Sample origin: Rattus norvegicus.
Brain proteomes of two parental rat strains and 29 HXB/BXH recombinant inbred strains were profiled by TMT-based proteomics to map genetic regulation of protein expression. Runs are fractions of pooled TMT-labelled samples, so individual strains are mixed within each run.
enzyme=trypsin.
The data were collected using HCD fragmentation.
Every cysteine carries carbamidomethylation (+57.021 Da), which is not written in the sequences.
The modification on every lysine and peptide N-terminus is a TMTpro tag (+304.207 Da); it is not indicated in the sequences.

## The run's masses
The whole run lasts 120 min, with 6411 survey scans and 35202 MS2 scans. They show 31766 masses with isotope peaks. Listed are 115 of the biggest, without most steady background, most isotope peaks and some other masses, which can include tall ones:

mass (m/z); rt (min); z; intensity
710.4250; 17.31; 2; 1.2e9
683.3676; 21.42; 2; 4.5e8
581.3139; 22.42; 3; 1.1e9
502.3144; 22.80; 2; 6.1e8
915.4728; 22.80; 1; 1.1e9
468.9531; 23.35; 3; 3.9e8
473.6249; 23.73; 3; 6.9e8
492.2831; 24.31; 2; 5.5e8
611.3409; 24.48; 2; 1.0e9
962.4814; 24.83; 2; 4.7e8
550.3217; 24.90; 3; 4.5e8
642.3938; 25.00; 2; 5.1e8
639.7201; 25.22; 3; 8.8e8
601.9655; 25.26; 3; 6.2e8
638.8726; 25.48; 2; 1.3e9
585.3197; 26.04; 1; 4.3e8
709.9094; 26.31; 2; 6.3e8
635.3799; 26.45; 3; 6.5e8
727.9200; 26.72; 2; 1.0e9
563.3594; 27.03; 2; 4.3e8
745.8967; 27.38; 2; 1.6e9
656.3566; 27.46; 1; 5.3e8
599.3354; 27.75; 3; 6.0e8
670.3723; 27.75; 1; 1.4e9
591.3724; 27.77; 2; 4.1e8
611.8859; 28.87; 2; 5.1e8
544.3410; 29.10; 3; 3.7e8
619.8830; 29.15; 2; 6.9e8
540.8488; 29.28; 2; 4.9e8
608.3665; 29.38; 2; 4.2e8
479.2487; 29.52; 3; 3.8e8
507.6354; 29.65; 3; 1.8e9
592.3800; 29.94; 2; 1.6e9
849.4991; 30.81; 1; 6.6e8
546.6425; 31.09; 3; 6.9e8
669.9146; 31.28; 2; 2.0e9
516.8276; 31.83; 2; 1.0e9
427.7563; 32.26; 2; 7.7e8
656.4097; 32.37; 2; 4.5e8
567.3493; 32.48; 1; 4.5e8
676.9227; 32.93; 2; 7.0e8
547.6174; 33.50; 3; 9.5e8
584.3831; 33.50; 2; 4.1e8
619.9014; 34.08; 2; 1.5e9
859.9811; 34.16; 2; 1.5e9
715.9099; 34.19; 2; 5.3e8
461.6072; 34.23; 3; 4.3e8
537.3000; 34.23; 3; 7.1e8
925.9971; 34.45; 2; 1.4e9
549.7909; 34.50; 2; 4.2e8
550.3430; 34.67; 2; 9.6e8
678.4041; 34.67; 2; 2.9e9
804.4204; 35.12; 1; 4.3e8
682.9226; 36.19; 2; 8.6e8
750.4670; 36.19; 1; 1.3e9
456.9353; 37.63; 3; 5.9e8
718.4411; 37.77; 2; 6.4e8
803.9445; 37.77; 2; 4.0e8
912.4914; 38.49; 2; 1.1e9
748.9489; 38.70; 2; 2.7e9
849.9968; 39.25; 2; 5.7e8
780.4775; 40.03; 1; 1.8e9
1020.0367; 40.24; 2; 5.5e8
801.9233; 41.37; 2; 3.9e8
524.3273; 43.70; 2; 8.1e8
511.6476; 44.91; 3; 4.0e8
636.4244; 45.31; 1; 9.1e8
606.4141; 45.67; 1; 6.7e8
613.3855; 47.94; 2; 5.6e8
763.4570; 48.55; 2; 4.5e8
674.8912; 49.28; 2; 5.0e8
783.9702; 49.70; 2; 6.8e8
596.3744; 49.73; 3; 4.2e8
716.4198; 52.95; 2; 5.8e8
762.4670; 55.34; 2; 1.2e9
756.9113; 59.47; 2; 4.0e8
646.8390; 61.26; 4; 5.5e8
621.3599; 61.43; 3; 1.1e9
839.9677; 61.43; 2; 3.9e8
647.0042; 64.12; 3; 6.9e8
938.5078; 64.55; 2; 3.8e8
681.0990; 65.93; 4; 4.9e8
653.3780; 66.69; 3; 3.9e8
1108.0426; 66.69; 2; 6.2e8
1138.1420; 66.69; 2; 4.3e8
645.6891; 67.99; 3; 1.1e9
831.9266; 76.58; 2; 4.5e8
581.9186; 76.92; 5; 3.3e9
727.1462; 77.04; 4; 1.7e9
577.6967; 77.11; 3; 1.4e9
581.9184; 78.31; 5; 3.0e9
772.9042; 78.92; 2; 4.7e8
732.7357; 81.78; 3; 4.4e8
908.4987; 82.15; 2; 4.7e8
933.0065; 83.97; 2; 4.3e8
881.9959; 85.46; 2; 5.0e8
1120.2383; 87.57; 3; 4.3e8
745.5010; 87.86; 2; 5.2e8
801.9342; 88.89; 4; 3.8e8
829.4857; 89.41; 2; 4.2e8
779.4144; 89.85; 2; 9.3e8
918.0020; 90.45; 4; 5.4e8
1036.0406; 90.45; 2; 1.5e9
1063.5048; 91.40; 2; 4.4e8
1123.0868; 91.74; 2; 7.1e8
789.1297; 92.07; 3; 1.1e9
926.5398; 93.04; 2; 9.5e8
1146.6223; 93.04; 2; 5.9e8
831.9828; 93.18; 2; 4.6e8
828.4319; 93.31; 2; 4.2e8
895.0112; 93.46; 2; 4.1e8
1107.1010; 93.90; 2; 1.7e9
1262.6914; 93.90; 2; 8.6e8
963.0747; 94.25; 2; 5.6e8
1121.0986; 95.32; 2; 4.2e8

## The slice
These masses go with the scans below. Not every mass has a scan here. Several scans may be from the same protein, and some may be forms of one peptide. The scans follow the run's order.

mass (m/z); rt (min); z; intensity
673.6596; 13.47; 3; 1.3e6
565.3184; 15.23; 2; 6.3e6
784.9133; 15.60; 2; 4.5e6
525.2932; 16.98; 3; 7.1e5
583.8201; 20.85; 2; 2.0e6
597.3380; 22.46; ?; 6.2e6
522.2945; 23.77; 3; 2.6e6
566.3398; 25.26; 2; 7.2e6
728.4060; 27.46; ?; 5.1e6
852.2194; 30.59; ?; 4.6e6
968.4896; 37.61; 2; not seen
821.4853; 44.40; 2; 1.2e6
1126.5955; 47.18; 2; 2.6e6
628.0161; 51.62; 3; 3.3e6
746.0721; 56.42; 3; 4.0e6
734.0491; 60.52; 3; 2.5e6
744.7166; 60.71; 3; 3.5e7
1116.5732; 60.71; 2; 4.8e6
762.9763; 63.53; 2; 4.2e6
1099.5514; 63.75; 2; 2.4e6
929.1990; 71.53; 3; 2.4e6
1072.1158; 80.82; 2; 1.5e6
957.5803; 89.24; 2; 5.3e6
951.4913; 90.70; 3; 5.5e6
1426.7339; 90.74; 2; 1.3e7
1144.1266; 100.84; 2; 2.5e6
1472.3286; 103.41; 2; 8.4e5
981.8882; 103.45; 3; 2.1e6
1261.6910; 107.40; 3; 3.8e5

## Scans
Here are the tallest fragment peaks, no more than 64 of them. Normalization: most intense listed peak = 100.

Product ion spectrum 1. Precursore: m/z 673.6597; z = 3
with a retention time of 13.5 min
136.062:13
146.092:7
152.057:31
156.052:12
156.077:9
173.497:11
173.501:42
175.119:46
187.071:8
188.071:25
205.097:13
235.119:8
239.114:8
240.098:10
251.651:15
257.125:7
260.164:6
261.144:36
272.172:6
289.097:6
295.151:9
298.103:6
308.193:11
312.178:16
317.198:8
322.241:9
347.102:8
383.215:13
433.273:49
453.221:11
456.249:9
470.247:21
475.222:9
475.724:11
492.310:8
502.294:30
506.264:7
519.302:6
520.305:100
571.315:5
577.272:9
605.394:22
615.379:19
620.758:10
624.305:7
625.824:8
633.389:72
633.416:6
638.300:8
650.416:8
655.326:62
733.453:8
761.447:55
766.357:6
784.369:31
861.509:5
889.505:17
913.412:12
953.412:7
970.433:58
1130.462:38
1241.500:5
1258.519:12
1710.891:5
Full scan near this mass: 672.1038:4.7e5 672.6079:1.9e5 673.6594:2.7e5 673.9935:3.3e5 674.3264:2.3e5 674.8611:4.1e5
Marked peaks: y1 175.119 | y2 312.178 | y3 383.215 | y4 470.247 | y6 655.326 | y7 784.369 | y8 913.412 | y9 970.433 | y10 1130.462 | y11 1258.519 | b1 433.273 | b2 520.305 | b3 633.389 | b4 761.447 | b5 889.505 | y2-NH3 295.151 | y4-NH3 453.221 | y6-NH3 638.300 | y7-H2O 766.357 | y9-NH3 953.412 | y11-NH3 1241.500 | y11-H2O 2+ 620.758 | b2-H2O 502.294 | b3-H2O 615.379 | a2 492.310 | a3 605.394 | a4 733.453 | a5 861.509 | internal-GE 187.071 | internal-QQ 257.125 | internal-QC 289.097 | internal-CGE 347.102
Peptide matches: {"QSLQQCGEEGQSAHR": "high, 99%"}

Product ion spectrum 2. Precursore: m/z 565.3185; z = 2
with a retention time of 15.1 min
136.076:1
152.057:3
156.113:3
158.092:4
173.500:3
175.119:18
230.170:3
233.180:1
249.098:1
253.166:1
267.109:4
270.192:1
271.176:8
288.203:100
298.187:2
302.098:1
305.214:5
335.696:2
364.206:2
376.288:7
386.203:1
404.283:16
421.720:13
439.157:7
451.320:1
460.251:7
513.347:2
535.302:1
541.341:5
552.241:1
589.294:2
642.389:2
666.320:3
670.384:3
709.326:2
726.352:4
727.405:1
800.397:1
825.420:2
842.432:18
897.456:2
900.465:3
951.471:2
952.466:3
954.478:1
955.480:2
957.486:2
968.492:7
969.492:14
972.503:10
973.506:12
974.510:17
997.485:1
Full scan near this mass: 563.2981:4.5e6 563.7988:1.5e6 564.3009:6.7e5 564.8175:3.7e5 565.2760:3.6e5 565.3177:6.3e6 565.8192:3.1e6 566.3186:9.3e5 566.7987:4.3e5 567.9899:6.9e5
Marked peaks: y1 175.119 | y2 288.203 | y4 460.251 | y5 589.294 | y6 726.352 | b1 404.283 | b2 541.341 | b3 670.384 | b4 727.405 | b4 2+ 364.206 | b5 842.432 | b5 2+ 421.720 | y1-NH3 158.092 | y2-H2O 270.192 | y2-NH3 271.176 | y3-NH3 386.203 | y6-NH3 709.326 | a1 376.288 | a2 513.347 | a3 642.389 | internal-HE-H2O 249.098 | internal-HE 267.109 | internal-EGD 302.098 | internal-HEGD 439.157 | tag ion 305.214
Peptide matches: {"VHEGDLR": "high, 99%"}

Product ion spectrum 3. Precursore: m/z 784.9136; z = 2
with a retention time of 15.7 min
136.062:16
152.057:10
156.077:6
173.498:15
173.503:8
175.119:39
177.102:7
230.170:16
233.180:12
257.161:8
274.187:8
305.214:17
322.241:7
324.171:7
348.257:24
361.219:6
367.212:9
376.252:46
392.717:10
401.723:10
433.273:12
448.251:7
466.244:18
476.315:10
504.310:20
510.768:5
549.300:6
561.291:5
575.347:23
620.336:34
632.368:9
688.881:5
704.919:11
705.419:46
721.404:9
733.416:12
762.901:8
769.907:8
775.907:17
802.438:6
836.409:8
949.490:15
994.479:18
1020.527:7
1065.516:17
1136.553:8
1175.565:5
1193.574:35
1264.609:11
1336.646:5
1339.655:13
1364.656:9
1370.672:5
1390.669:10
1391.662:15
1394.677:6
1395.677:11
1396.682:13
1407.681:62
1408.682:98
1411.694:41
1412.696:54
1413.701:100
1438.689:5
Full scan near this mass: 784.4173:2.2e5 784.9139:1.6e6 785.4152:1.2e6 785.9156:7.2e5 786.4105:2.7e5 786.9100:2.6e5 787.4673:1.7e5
Marked peaks: y1 175.119 | y2 274.187 | y3 361.219 | y4 448.251 | y5 549.300 | y6 620.336 | y8 836.409 | y10 994.479 | y11 1065.516 | y12 1136.553 | y13 1193.574 | b1 376.252 | b2 433.273 | b3 504.310 | b4 575.347 | b5 632.368 | b6 733.416 | b8 949.490 | b9 1020.527 | y2-NH3 257.161 | y13-H2O 1175.565 | b7-H2O 802.438 | a1 348.257 | a3 476.315 | a6 705.419 | parent-H2O 2+ 775.907 | tag ion 305.214
Peptide matches: {"AGAAGTSEATSSVR": "high, 99%"}

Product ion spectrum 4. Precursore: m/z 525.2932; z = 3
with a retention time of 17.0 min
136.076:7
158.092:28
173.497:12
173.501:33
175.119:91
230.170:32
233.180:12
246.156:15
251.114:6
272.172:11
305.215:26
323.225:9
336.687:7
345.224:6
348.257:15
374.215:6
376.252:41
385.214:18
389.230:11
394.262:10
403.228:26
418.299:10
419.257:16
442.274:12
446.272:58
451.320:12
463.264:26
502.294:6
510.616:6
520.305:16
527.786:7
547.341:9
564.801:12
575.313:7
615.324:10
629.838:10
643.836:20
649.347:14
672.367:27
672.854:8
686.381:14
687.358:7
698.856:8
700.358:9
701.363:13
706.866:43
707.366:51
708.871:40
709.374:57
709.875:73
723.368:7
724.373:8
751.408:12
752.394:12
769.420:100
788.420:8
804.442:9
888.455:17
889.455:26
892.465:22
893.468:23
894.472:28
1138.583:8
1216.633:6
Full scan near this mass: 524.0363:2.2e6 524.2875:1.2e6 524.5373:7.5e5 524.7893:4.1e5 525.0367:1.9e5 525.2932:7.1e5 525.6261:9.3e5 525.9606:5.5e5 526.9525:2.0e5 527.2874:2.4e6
Marked peaks: y1 175.119 | y3 345.224 | y4 446.272 | y5 575.313 | y6 672.367 | y6 2+ 336.687 | y7 769.420 | y7 2+ 385.214 | y8 2+ 463.264 | y9 2+ 527.786 | b1 419.257 | b2 520.305 | b3 649.347 | b4 2+ 403.228 | b7 2+ 564.801 | b8 2+ 615.324 | b9 2+ 643.836 | y1-NH3 158.092 | y7-H2O 751.408 | y7-NH3 752.394 | y10-NH3 1138.583 | b2-H2O 502.294 | b4-NH3 788.420 | tag ion 305.215
Peptide matches: {"NTERPPETGLR": "high, 99%"}

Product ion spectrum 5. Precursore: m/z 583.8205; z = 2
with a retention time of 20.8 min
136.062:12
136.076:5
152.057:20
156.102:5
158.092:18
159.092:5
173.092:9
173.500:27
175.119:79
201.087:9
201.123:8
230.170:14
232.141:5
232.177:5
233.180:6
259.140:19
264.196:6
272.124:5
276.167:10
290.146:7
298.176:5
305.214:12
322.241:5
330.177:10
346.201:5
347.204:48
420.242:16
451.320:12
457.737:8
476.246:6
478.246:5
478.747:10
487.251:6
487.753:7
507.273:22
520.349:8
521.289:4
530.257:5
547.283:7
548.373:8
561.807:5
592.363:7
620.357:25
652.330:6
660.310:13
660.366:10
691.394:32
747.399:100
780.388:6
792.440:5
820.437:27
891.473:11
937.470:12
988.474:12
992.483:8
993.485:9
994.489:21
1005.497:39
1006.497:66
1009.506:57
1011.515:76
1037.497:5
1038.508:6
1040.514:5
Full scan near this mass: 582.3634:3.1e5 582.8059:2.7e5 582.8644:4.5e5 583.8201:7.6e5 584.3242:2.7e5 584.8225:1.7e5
Marked peaks: y1 175.119 | y2 276.167 | y3 347.204 | y4 476.246 | y5 547.283 | y6 660.366 | y7 747.399 | b1 420.242 | b2 507.273 | b3 620.357 | b4 691.394 | b5 820.437 | b6 891.473 | y1-NH3 158.092 | y2-NH3 259.140 | y3-NH3 330.177 | y5-NH3 530.257 | a3 592.363 | a5 792.440 | internal-AT 173.092 | internal-AE 201.087 | internal-SL 201.123 | internal-AEA 272.124 | tag ion 305.214
Peptide matches: {"DSLAEATR": "high, 99%"}

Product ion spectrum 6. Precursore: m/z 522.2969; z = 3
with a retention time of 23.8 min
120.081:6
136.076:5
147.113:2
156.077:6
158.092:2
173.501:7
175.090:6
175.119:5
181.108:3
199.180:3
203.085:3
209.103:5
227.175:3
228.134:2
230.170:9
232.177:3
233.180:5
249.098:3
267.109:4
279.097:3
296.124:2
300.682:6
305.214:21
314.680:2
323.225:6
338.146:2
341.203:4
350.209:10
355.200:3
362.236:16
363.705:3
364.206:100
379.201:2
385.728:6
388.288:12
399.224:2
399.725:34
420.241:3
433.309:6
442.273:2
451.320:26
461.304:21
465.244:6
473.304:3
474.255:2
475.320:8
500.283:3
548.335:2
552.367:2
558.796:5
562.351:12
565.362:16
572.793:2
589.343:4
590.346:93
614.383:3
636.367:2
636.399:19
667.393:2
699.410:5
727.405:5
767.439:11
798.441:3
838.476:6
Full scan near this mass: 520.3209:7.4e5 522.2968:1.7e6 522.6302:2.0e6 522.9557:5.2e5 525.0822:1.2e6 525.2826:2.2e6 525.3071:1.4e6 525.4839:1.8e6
Marked peaks: y1 451.320 | y2 565.362 | y3 636.399 | y4 767.439 | y5 838.476 | b1 362.236 | b2 461.304 | b3 590.346 | b4 727.405 | b4 2+ 364.206 | b5 798.441 | b5 2+ 399.725 | b6 2+ 465.244 | y2-NH3 548.335 | b4-H2O 2+ 355.200 | a2 433.309 | a3 562.351 | a4 699.410 | internal-AM-CO 175.090 | internal-HA-CO 181.108 | internal-AM 203.085 | internal-HA 209.103 | internal-EH-H2O 249.098 | internal-EH 267.109 | internal-EHA 338.146 | tag ion 305.214
Peptide matches: {"GVEHAMANK": "high, 99%"}

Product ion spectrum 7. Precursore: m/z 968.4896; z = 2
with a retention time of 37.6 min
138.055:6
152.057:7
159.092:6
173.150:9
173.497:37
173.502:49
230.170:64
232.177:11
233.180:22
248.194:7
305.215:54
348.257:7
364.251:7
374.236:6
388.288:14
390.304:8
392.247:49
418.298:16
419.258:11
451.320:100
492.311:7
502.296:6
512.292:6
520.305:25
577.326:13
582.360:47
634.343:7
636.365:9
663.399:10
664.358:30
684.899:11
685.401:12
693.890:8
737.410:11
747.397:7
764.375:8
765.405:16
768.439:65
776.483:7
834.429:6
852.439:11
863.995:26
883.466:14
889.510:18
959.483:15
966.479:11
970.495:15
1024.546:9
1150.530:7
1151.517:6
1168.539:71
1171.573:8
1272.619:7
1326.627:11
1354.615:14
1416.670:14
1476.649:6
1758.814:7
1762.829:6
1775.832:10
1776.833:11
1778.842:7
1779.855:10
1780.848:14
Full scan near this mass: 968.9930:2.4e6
Marked peaks: y1 451.320 | y2 582.360 | y3 768.439 | y4 883.466 | y5 970.495 | y7 1171.573 | y8 1272.619 | y10 1416.670 | b1 392.247 | b2 520.305 | b3 577.326 | b4 664.358 | b5 765.405 | b6 852.439 | b7 966.479 | b9 1168.539 | b10 1354.615 | b2-H2O 502.296 | b5-H2O 747.397 | b6-H2O 834.429 | b9-H2O 1150.530 | b9-NH3 1151.517 | a1 364.251 | a2 492.311 | a4 636.365 | a5 737.410 | a10 1326.627 | parent-H2O 2+ 959.483 | imm(W) 159.092 | tag ion 305.215
Peptide matches: {"SQGSTSNSDWMK": "high, 99%"}

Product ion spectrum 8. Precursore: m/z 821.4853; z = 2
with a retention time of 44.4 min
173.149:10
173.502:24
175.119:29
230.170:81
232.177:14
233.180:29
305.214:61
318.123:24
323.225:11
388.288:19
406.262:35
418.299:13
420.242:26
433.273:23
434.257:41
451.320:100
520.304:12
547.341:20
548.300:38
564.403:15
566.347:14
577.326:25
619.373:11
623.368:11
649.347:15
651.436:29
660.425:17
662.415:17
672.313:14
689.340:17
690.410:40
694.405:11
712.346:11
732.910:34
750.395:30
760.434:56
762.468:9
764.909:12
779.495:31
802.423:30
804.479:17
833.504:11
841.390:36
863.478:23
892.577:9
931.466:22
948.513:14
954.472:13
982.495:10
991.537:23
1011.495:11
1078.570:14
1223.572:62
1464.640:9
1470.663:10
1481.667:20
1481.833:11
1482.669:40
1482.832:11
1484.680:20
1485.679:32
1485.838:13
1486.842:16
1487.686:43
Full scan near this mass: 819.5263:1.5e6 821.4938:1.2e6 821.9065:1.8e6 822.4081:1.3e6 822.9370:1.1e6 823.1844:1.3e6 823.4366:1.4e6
Marked peaks: y1 451.320 | y2 564.403 | y3 651.436 | y4 779.495 | y5 892.577 | b1 433.273 | b2 548.300 | b3 649.347 | b4 750.395 | b5 863.478 | b6 991.537 | b7 1078.570 | y4-NH3 762.468 | a2 520.304 | tag ion 305.214
Peptide matches: {"QDTTIQSLK": "high, 99%"}
Likely also present: DYEEIGPSICR, 2+, precursor 821.91. Ions: y1 175.119 | y6 689.340 | b3 712.346 | y7 802.423 | b4 841.390 | y8 931.466 | b5 954.472 | b6 1011.495 | y10 1223.572

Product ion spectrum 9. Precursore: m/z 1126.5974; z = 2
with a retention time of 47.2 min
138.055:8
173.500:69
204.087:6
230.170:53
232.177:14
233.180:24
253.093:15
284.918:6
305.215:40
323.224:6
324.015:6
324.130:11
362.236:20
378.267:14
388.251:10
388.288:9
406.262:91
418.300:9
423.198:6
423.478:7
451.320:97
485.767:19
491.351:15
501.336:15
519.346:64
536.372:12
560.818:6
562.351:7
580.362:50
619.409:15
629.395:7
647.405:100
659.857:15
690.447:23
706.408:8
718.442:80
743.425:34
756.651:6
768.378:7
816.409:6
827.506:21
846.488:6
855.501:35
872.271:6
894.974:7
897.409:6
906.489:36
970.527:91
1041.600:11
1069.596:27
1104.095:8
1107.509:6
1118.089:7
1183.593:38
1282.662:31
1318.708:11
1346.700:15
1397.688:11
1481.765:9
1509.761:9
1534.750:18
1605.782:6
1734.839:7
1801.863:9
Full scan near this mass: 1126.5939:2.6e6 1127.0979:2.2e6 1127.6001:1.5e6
Marked peaks: y1 451.320 | y2 580.362 | y3 743.425 | y4 906.489 | y7 1183.593 | y8 1282.662 | y9 1397.688 | y10 1534.750 | y11 1605.782 | b1 406.262 | b2 519.346 | b3 647.405 | b4 718.442 | b5 855.501 | b6 970.527 | b7 1069.596 | b10 1346.700 | b11 1509.761 | b13 1801.863 | y2-H2O 562.351 | b2-H2O 501.336 | b3-H2O 629.395 | a1 378.267 | a2 491.351 | a3 619.409 | a4 690.447 | a5 827.506 | a7 1041.600 | a10 1318.708 | a11 1481.765 | parent-NH3 2+ 1118.089 | internal-HD 253.093 | internal-AHD 324.130 | internal-AHDV 423.198 | tag ion 305.215
Peptide matches: {"TIQAHDVGGYYYEK": "high, 99%"}

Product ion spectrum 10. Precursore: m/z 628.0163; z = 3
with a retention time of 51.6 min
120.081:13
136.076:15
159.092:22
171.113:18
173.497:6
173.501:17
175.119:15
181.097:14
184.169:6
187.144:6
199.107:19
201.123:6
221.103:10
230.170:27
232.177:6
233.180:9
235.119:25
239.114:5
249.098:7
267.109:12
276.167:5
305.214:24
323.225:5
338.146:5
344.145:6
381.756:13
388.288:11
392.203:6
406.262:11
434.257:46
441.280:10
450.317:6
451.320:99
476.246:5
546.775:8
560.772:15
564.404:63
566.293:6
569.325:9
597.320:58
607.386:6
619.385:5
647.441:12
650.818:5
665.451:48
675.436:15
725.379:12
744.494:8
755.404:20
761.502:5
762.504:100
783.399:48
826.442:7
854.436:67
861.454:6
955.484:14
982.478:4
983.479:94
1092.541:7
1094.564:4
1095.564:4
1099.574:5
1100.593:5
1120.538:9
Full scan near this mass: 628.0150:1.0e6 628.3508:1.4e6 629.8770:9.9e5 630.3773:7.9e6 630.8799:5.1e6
Marked peaks: y1 451.320 | y2 564.404 | y3 665.451 | y4 762.504 | y4 2+ 381.756 | y7 2+ 569.325 | b7 1120.538 | y3-H2O 647.441 | y4-H2O 744.494 | a7 1092.541 | tag ion 305.214
Peptide matches: {"DMPPLM(+15.99)DPTLK": "low, 60%", "DM(+15.99)PPLMDPTLK": "very low, 35%"}
The site of the modification is ambiguous.

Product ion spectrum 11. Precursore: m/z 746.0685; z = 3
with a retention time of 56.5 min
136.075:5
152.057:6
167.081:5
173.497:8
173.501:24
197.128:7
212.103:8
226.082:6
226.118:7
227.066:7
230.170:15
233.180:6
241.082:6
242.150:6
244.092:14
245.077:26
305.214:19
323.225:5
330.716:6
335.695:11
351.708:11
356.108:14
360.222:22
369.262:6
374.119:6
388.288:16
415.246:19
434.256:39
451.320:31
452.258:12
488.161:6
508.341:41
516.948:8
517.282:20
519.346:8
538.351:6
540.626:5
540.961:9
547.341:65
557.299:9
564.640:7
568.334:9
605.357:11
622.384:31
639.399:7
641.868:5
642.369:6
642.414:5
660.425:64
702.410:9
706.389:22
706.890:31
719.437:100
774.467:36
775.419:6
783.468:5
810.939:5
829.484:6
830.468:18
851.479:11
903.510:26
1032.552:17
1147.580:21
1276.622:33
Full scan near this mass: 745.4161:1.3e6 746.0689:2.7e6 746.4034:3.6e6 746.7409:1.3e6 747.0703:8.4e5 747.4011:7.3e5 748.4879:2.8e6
Marked peaks: y1 451.320 | y2 508.341 | y3 622.384 | y4 719.437 | y4 2+ 360.222 | b1 434.256 | b2 547.341 | b3 660.425 | b4 774.467 | b5 903.510 | b6 1032.552 | b7 1147.580 | b8 1276.622 | y3-NH3 605.357 | y4-NH3 702.410 | y4-NH3 2+ 351.708 | y5-NH3 830.468 | b3-H2O 642.414 | a2 519.346 | internal-PN 212.103 | internal-NE-H2O 226.082 | internal-QP 226.118 | internal-ED-H2O 227.066 | internal-IQ 242.150 | internal-NE 244.092 | internal-ED 245.077 | internal-EED-H2O 356.108 | internal-EED 374.119 | internal-NEED 488.161 | tag ion 305.214
Peptide matches: {"EILNEEDEIQPNGK": "high, 99%"}

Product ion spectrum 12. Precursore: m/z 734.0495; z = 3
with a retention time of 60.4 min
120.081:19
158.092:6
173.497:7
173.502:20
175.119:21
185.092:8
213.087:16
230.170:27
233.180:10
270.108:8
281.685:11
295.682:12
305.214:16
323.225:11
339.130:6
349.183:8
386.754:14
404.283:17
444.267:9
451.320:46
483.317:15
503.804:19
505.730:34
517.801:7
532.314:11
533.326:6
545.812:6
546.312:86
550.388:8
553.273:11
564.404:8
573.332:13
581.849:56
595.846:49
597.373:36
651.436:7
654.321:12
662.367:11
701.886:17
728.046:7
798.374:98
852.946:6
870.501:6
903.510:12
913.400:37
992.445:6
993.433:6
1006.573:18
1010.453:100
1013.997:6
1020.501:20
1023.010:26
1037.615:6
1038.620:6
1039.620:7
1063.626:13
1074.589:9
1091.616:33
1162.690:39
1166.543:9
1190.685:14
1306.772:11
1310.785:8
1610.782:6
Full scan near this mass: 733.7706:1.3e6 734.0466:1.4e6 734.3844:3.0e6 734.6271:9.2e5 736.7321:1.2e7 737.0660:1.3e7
Marked peaks: y1 175.119 | y3 349.183 | y5 553.273 | y6 654.321 | y8 798.374 | y9 913.400 | y10 1010.453 | y10 2+ 505.730 | y12 1166.543 | y16 1610.782 | b2 2+ 295.682 | b5 2+ 444.267 | b6 2+ 517.801 | b7 1091.616 | b7 2+ 546.312 | b8 1190.685 | b8 2+ 595.846 | b10 2+ 701.886 | b14 2+ 852.946 | y1-NH3 158.092 | y10-H2O 992.445 | y10-NH3 993.433 | b2-NH3 573.332 | b5-NH3 870.501 | b7-NH3 1074.589 | a7 1063.626 | a8 1162.690 | parent-H2O 3+ 728.046 | internal-PD-CO 185.092 | internal-PD 213.087 | internal-PDG 270.108 | imm(F) 120.081 | tag ion 305.214
Peptide matches: {"REPLSFGVPDGSTGFSSR": "high, 99%"}

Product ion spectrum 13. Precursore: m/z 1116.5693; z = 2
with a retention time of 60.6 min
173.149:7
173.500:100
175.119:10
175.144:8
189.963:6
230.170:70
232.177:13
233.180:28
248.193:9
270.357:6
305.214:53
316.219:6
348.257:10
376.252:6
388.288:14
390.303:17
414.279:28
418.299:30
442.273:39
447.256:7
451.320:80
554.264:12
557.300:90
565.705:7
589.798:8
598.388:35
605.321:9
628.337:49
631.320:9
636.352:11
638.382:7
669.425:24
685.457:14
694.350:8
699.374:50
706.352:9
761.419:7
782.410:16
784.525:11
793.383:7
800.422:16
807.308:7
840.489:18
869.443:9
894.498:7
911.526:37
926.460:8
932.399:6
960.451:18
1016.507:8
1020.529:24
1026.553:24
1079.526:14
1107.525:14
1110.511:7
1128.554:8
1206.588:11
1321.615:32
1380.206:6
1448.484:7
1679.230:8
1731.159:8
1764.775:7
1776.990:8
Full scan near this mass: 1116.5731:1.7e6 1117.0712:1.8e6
Marked peaks: y1 451.320 | y2 598.388 | y3 669.425 | y5 840.489 | y6 911.526 | y7 1026.553 | b1 442.273 | b2 557.300 | b3 628.337 | b4 699.374 | b5 800.422 | b6 960.451 | b7 1107.525 | b7 2+ 554.264 | b8 1206.588 | b9 1321.615 | y6-NH3 894.498 | b5-H2O 782.410 | a1 414.279 | a7 1079.526 | tag ion 305.214
Peptide matches: {"HDAATCFVDAGNAFK": "high, 99%"}

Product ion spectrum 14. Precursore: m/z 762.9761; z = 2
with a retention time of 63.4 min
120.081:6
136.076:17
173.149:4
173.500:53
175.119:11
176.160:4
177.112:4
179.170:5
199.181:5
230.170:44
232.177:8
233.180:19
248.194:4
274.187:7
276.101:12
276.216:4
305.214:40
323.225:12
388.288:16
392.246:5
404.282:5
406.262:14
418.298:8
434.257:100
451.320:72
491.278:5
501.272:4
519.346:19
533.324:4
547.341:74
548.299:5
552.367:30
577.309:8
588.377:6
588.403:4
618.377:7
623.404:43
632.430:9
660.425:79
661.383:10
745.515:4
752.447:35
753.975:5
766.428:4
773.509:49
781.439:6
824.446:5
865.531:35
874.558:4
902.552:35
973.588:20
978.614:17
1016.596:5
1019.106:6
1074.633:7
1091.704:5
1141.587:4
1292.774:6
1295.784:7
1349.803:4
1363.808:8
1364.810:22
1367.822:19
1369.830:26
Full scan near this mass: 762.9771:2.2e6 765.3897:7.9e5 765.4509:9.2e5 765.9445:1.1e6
Marked peaks: y1 451.320 | y2 552.367 | y3 623.404 | y4 752.447 | y5 865.531 | y6 978.614 | y7 1091.704 | b1 434.257 | b2 547.341 | b3 660.425 | b4 773.509 | b5 902.552 | b6 973.588 | b7 1074.633 | a1 406.262 | a2 519.346 | a3 632.430 | a4 745.515 | a5 874.558 | parent-H2O 2+ 753.975 | tag ion 305.214
Peptide matches: {"EIIIEATK": "high, 99%"}

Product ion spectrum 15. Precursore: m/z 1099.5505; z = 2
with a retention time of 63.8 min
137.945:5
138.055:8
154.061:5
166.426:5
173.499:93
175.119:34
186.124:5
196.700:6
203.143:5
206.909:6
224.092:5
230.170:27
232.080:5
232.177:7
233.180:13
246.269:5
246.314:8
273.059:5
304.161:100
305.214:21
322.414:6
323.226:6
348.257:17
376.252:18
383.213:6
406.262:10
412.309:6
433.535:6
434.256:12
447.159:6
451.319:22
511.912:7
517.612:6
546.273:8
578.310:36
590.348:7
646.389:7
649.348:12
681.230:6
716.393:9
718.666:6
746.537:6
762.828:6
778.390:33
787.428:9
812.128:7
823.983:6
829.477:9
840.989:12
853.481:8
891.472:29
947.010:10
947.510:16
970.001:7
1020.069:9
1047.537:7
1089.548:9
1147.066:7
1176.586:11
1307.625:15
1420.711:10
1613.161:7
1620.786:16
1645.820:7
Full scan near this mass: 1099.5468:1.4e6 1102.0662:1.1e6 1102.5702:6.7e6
Marked peaks: y1 175.119 | y2 304.161 | y6 716.393 | y7 787.428 | y10 1089.548 | y11 1176.586 | y12 1307.625 | y13 1420.711 | y15 1620.786 | b1 376.252 | b3 578.310 | b4 649.348 | b5 778.390 | b6 891.472 | a1 348.257 | tag ion 305.214
Peptide matches: {"ASDAEIMSSQSALALDER": "high, 99%"}

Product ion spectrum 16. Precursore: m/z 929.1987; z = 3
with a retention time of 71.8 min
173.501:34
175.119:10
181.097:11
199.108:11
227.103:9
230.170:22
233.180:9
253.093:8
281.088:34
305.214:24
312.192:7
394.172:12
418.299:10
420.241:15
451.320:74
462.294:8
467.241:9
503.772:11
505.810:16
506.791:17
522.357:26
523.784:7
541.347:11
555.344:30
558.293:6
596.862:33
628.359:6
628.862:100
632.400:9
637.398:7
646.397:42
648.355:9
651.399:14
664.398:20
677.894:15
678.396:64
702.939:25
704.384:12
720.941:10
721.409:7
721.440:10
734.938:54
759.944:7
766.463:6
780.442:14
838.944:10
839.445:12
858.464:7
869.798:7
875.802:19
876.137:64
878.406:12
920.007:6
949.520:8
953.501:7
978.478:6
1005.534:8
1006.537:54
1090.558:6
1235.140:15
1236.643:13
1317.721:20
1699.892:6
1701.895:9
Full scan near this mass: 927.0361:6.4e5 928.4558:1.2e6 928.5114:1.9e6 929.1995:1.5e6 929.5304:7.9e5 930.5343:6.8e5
Marked peaks: y1 451.320 | y2 522.357 | y3 651.399 | y4 780.442 | y6 1006.537 | y6 2+ 503.772 | y9 1317.721 | b3 2+ 462.294 | b4 2+ 505.810 | b5 2+ 555.344 | b6 2+ 628.862 | b7 2+ 678.396 | b8 2+ 734.938 | internal-PT-H2O 181.097 | internal-PT 199.108 | internal-PE 227.103 | internal-LPT 312.192 | tag ion 305.214
Peptide matches: {"KGESVM(+15.99)VLPTLPEEEAK": "high, 99%"}
Likely also present: DLDDDVIESVK, 2+, precursor 928.51. Ions: b3 648.355 | y4 766.463 | b5 878.406 | b7 1090.558

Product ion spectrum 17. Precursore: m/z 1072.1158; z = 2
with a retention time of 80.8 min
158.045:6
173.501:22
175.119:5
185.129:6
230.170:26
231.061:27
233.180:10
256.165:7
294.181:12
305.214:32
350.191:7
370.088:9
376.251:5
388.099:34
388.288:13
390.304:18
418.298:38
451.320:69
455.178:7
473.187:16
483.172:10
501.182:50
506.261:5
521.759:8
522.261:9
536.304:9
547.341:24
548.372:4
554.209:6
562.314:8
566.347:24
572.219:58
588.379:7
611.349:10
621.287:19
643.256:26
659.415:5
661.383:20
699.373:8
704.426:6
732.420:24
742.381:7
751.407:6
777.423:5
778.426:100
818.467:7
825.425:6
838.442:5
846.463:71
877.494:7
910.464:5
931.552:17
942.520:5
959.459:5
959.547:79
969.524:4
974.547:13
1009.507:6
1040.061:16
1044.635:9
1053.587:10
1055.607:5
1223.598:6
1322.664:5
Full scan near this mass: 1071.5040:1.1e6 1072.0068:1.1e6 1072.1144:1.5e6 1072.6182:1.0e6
Marked peaks: y1 451.320 | y2 566.347 | y4 778.426 | y5 877.494 | y6 974.547 | y7 2+ 536.304 | b1 418.298 | b2 547.341 | b3 661.383 | b4 732.420 | b5 846.463 | b6 959.547 | y7-H2O 1053.587 | b6-NH3 942.520 | b7-NH3 1055.607 | a1 390.304 | a4 704.426 | a5 818.467 | a6 931.552 | internal-DD 231.061 | internal-PPV 294.181 | internal-PPVPD 506.261 | internal-PPVPDD 621.287 | tag ion 305.214
Peptide matches: {"IENANLIPPVPDDK": "high, 99%"}

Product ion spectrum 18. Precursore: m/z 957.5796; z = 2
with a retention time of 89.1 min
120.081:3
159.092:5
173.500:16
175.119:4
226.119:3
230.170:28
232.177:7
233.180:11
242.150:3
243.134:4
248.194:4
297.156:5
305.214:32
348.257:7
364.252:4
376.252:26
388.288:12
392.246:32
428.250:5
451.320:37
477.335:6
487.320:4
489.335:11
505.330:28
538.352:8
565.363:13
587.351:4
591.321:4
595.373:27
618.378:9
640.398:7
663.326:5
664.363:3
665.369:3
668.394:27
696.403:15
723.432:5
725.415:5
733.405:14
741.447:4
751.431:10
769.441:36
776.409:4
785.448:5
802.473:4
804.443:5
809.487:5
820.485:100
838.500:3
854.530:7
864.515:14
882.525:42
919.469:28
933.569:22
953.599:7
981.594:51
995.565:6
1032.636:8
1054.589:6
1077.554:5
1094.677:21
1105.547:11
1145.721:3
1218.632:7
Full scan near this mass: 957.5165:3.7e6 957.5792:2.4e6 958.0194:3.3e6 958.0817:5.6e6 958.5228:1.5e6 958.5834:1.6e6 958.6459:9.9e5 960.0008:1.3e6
Marked peaks: y1 451.320 | y2 538.352 | y3 595.373 | y4 723.432 | y5 820.485 | y6 933.569 | y7 1032.636 | y8 1145.721 | b1 392.246 | b2 505.330 | b3 668.394 | b4 769.441 | b5 882.525 | b6 981.594 | b7 1094.677 | y5-H2O 802.473 | b2-H2O 487.320 | b4-H2O 751.431 | b5-H2O 864.515 | a1 364.252 | a2 477.335 | a3 640.398 | a4 741.447 | a5 854.530 | a6 953.599 | internal-PQ 226.119 | tag ion 305.214
Peptide matches: {"SLYTLVLPQGSK": "high, 99%"}

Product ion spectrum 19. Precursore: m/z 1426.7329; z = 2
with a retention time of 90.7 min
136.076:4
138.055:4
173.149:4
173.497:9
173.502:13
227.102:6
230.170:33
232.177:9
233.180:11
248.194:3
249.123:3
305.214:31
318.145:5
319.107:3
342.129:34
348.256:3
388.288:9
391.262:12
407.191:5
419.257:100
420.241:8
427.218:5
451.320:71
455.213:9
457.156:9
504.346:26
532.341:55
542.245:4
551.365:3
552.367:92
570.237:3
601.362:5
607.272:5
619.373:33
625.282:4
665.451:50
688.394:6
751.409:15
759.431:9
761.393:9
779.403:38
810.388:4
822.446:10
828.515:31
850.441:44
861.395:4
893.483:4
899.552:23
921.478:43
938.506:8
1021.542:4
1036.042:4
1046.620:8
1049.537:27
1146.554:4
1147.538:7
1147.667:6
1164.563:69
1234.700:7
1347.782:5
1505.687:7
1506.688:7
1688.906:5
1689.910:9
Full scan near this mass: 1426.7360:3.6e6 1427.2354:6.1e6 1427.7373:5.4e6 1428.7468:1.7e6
Marked peaks: y1 451.320 | y2 552.367 | y3 665.451 | y4 828.515 | y5 899.552 | y6 1046.620 | y7 1147.667 | y8 1234.700 | y9 1347.782 | y12 1688.906 | b1 419.257 | b2 532.341 | b3 619.373 | b4 779.403 | b5 850.441 | b6 921.478 | b7 1049.537 | b8 1164.563 | b11 1505.687 | b3-H2O 601.362 | b4-H2O 761.393 | b8-H2O 1146.554 | b8-NH3 1147.538 | a1 391.262 | a2 504.346 | a4 751.409 | a5 822.446 | a6 893.483 | a7 1021.542 | internal-PE 227.102 | internal-TF 249.123 | internal-SCA 319.107 | internal-DPE 342.129 | internal-STFA 407.191 | internal-PEDL 455.213 | internal-DPED 457.156 | internal-PEDLS 542.245 | imm(Y) 136.076 | tag ion 305.214 | b11 isotope 1506.688 | y12 isotope 1689.910
Peptide matches: {"NISCAAQDPEDLSTFAYITK": "high, 99%"}

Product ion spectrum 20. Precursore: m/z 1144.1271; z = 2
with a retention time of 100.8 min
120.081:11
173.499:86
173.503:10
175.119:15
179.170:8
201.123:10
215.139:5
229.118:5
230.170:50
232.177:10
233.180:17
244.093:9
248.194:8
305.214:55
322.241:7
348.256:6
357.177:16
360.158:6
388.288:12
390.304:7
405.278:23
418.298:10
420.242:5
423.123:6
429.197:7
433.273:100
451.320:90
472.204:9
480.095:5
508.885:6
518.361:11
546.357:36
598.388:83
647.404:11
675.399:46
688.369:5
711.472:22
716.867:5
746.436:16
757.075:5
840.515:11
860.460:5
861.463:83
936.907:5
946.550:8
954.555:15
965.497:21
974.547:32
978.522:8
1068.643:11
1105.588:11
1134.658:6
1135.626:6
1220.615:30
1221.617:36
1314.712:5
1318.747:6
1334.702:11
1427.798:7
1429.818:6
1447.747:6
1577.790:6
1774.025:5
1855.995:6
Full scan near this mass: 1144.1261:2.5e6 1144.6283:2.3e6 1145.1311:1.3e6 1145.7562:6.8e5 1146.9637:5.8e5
Marked peaks: y1 451.320 | y2 598.388 | y3 711.472 | y4 840.515 | y5 954.555 | b1 433.273 | b2 546.357 | b3 675.399 | b4 746.436 | b5 861.463 | b6 974.547 | b7 1105.588 | b8 1220.615 | b10 1447.747 | a1 405.278 | a2 518.361 | a3 647.404 | a6 946.550 | internal-DI-CO 201.123 | internal-DI 229.118 | internal-NE 244.093 | internal-INE 357.177 | internal-DIM 360.158 | internal-LEAD 429.197 | internal-DINE 472.204 | imm(F) 120.081 | tag ion 305.214 | b8 isotope 1221.617
Peptide matches: {"QLEADIMDINEIFK": "high, 99%"}

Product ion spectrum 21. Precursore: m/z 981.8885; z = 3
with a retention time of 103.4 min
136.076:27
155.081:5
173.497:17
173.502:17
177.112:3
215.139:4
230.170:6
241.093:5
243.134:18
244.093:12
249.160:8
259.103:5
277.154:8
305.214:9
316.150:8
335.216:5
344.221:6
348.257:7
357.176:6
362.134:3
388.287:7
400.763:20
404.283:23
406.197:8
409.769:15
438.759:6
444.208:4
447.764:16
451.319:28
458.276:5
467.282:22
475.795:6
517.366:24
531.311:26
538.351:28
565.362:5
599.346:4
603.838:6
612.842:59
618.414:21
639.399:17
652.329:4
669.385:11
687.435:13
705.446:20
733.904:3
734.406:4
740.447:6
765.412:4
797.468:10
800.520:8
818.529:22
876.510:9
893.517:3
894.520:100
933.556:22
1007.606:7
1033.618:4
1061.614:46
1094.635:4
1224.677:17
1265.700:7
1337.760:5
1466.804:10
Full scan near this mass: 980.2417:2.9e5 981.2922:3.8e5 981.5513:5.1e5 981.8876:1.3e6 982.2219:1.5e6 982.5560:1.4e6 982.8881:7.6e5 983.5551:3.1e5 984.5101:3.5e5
Marked peaks: y1 451.319 | y2 538.351 | y3 639.399 | y4 740.447 | y5 797.468 | y6 894.520 | y6 2+ 447.764 | y7 1007.606 | y8 1094.635 | y10 1265.700 | b1 404.283 | b2 517.366 | b3 618.414 | b4 705.446 | b5 818.529 | b6 933.556 | b7 1061.614 | b8 1224.677 | b9 1337.760 | b10 1466.804 | y6-H2O 876.510 | y6-H2O 2+ 438.759 | b4-H2O 687.435 | b5-H2O 800.520 | a7 1033.618 | internal-PG 155.081 | internal-LT 215.139 | internal-GNS-H2O 241.093 | internal-LE 243.134 | internal-DQ 244.093 | internal-YL-CO 249.160 | internal-GNS 259.103 | internal-YL 277.154 | internal-SLD 316.150 | internal-LDQ 357.176 | internal-YLE 406.197 | internal-SLDQ 444.208 | imm(Y) 136.076 | tag ion 305.214
Peptide matches: {"VLTSLDQYLELVGNSLPGTTSK": "high, 99%"}

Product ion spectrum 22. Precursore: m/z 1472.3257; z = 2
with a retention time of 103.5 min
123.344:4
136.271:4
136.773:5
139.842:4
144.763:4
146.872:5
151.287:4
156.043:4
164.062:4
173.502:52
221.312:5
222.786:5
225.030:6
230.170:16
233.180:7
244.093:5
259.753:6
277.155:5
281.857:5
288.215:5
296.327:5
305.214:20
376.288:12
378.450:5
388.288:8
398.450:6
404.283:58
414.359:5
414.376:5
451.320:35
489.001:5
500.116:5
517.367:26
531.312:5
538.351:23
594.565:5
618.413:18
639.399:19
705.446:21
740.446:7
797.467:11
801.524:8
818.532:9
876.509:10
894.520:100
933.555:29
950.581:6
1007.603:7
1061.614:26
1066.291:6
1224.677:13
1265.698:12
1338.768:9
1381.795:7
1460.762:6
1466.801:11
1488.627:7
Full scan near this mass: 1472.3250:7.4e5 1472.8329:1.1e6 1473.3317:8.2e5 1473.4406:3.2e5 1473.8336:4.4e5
The same neutral mass as scan 21, in a different charge state and at about the same time. Shared peaks include that scan's y1, y2, y3, y4, y5, y6, y7 and y10.
Marked peaks: y1 451.320 | y2 538.351 | y3 639.399 | y4 740.446 | y5 797.467 | y6 894.520 | y7 1007.603 | y10 1265.698 | b1 404.283 | b2 517.367 | b3 618.413 | b4 705.446 | b5 818.532 | b6 933.555 | b7 1061.614 | b8 1224.677 | b10 1466.801 | y6-H2O 876.509 | a1 376.288 | internal-DQ 244.093 | internal-YL 277.155 | tag ion 305.214
Peptide matches: {"VLTSLDQYLELVGNSLPGTTSK": "high, 99%"}

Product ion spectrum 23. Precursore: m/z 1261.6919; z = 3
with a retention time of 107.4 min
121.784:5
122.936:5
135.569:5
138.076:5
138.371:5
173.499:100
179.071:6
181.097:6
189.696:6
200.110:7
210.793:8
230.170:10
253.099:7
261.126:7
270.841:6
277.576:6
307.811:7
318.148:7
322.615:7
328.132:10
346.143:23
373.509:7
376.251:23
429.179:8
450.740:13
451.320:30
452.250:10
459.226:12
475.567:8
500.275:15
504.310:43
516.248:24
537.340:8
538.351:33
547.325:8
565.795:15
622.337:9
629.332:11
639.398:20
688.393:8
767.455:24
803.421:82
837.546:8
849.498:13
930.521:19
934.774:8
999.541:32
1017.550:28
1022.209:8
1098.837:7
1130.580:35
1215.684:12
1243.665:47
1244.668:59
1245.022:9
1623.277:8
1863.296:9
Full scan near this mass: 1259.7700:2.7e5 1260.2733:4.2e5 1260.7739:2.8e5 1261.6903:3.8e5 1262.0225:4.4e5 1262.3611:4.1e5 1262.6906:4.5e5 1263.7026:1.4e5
Marked peaks: y1 451.320 | y2 538.351 | y3 639.398 | y4 767.455 | y5 930.521 | y6 1017.550 | b1 376.251 | b2 504.310 | b4 688.393 | b5 803.421 | b7 999.541 | b8 1130.580 | b9 1243.665 | y6-H2O 2+ 500.275 | internal-M(+15.99)I 261.126 | internal-M(+15.99)IG 318.148 | internal-PTM(+15.99)-H2O 328.132 | internal-PTM(+15.99) 346.143 | internal-LPTM(+15.99) 459.226 | internal-PTM(+15.99)IG 516.248 | internal-PTM(+15.99)IGL 629.332 | b9 isotope 1244.668
Peptide matches: {"AQPSDPVMLPTM(+15.99)IGLLAEAGVQLLSYQTSK": "fairly high, 90%"}

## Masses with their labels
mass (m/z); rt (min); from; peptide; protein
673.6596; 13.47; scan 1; QSLQQCGEEGQSAHR; Ripor1
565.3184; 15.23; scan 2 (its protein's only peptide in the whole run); VHEGDLR; Btbd8 (rests on one peptide)
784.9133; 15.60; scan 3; AGAAGTSEATSSVR; Bcam
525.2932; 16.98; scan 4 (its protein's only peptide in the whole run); NTERPPETGLR; Lmtk3 (rests on one peptide)
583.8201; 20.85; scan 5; DSLAEATR; Ripor1
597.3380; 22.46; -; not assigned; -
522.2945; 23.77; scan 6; GVEHAMANK; Thbs1
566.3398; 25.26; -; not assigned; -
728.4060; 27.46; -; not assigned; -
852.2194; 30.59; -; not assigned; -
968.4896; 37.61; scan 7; SQGSTSNSDWMK; Map1b
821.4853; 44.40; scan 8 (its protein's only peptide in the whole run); QDTTIQSLK; Pde4dip (rests on one peptide)
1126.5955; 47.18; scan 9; TIQAHDVGGYYYEK; Map1b
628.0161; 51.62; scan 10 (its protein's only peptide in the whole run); DMPPLM(+15.99)DPTLK (site uncertain); Gstt3 (rests on one peptide)
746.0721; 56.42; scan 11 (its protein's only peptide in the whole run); EILNEEDEIQPNGK; Acsl3 (rests on one peptide)
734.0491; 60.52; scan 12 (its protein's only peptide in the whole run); REPLSFGVPDGSTGFSSR; Ebag9 (rests on one peptide)
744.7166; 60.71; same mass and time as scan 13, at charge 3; HDAATCFVDAGNAFK; Napa
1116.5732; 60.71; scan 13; HDAATCFVDAGNAFK; Napa
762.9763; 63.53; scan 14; EIIIEATK; Exoc8
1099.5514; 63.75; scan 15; ASDAEIMSSQSALALDER; Map1b
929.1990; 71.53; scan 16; KGESVM(+15.99)VLPTLPEEEAK; Prdx6
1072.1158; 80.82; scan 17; IENANLIPPVPDDK; Thbs1
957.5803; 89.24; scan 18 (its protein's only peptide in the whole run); SLYTLVLPQGSK; Tbrg4 (rests on one peptide)
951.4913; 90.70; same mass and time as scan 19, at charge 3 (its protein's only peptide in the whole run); NISCAAQDPEDLSTFAYITK; Anks1b (rests on one peptide)
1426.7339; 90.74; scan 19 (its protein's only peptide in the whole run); NISCAAQDPEDLSTFAYITK; Anks1b (rests on one peptide)
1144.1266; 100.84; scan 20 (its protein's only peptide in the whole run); QLEADIMDINEIFK; Stx7 (rests on one peptide)
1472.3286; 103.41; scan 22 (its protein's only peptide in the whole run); VLTSLDQYLELVGNSLPGTTSK; Niban2 (rests on one peptide)
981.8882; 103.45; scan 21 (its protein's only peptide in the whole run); VLTSLDQYLELVGNSLPGTTSK; Niban2 (rests on one peptide)
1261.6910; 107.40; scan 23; AQPSDPVMLPTM(+15.99)IGLLAEAGVQLLSYQTSK; Phgdh

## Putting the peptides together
- Scans 1 and 5: 2 peptides of Rho family-interacting cell polarization regulator 1 (Ripor1, Q4FZU8). These scans cover residues 175-182 and 1180-1194 of its 1217 residues.
- Scans 6 and 17: 2 peptides of Thrombospondin-1 (Thbs1, A0A0G2JV24). These scans cover residues 61-74 and 634-642 of its 1171 residues.
- Scans 7, 9 and 15: 3 peptides of Microtubule-associated protein 1B (Map1b, P15205). These scans cover residues 336-347, 1470-1487 and 1888-1901 of its 2461 residues.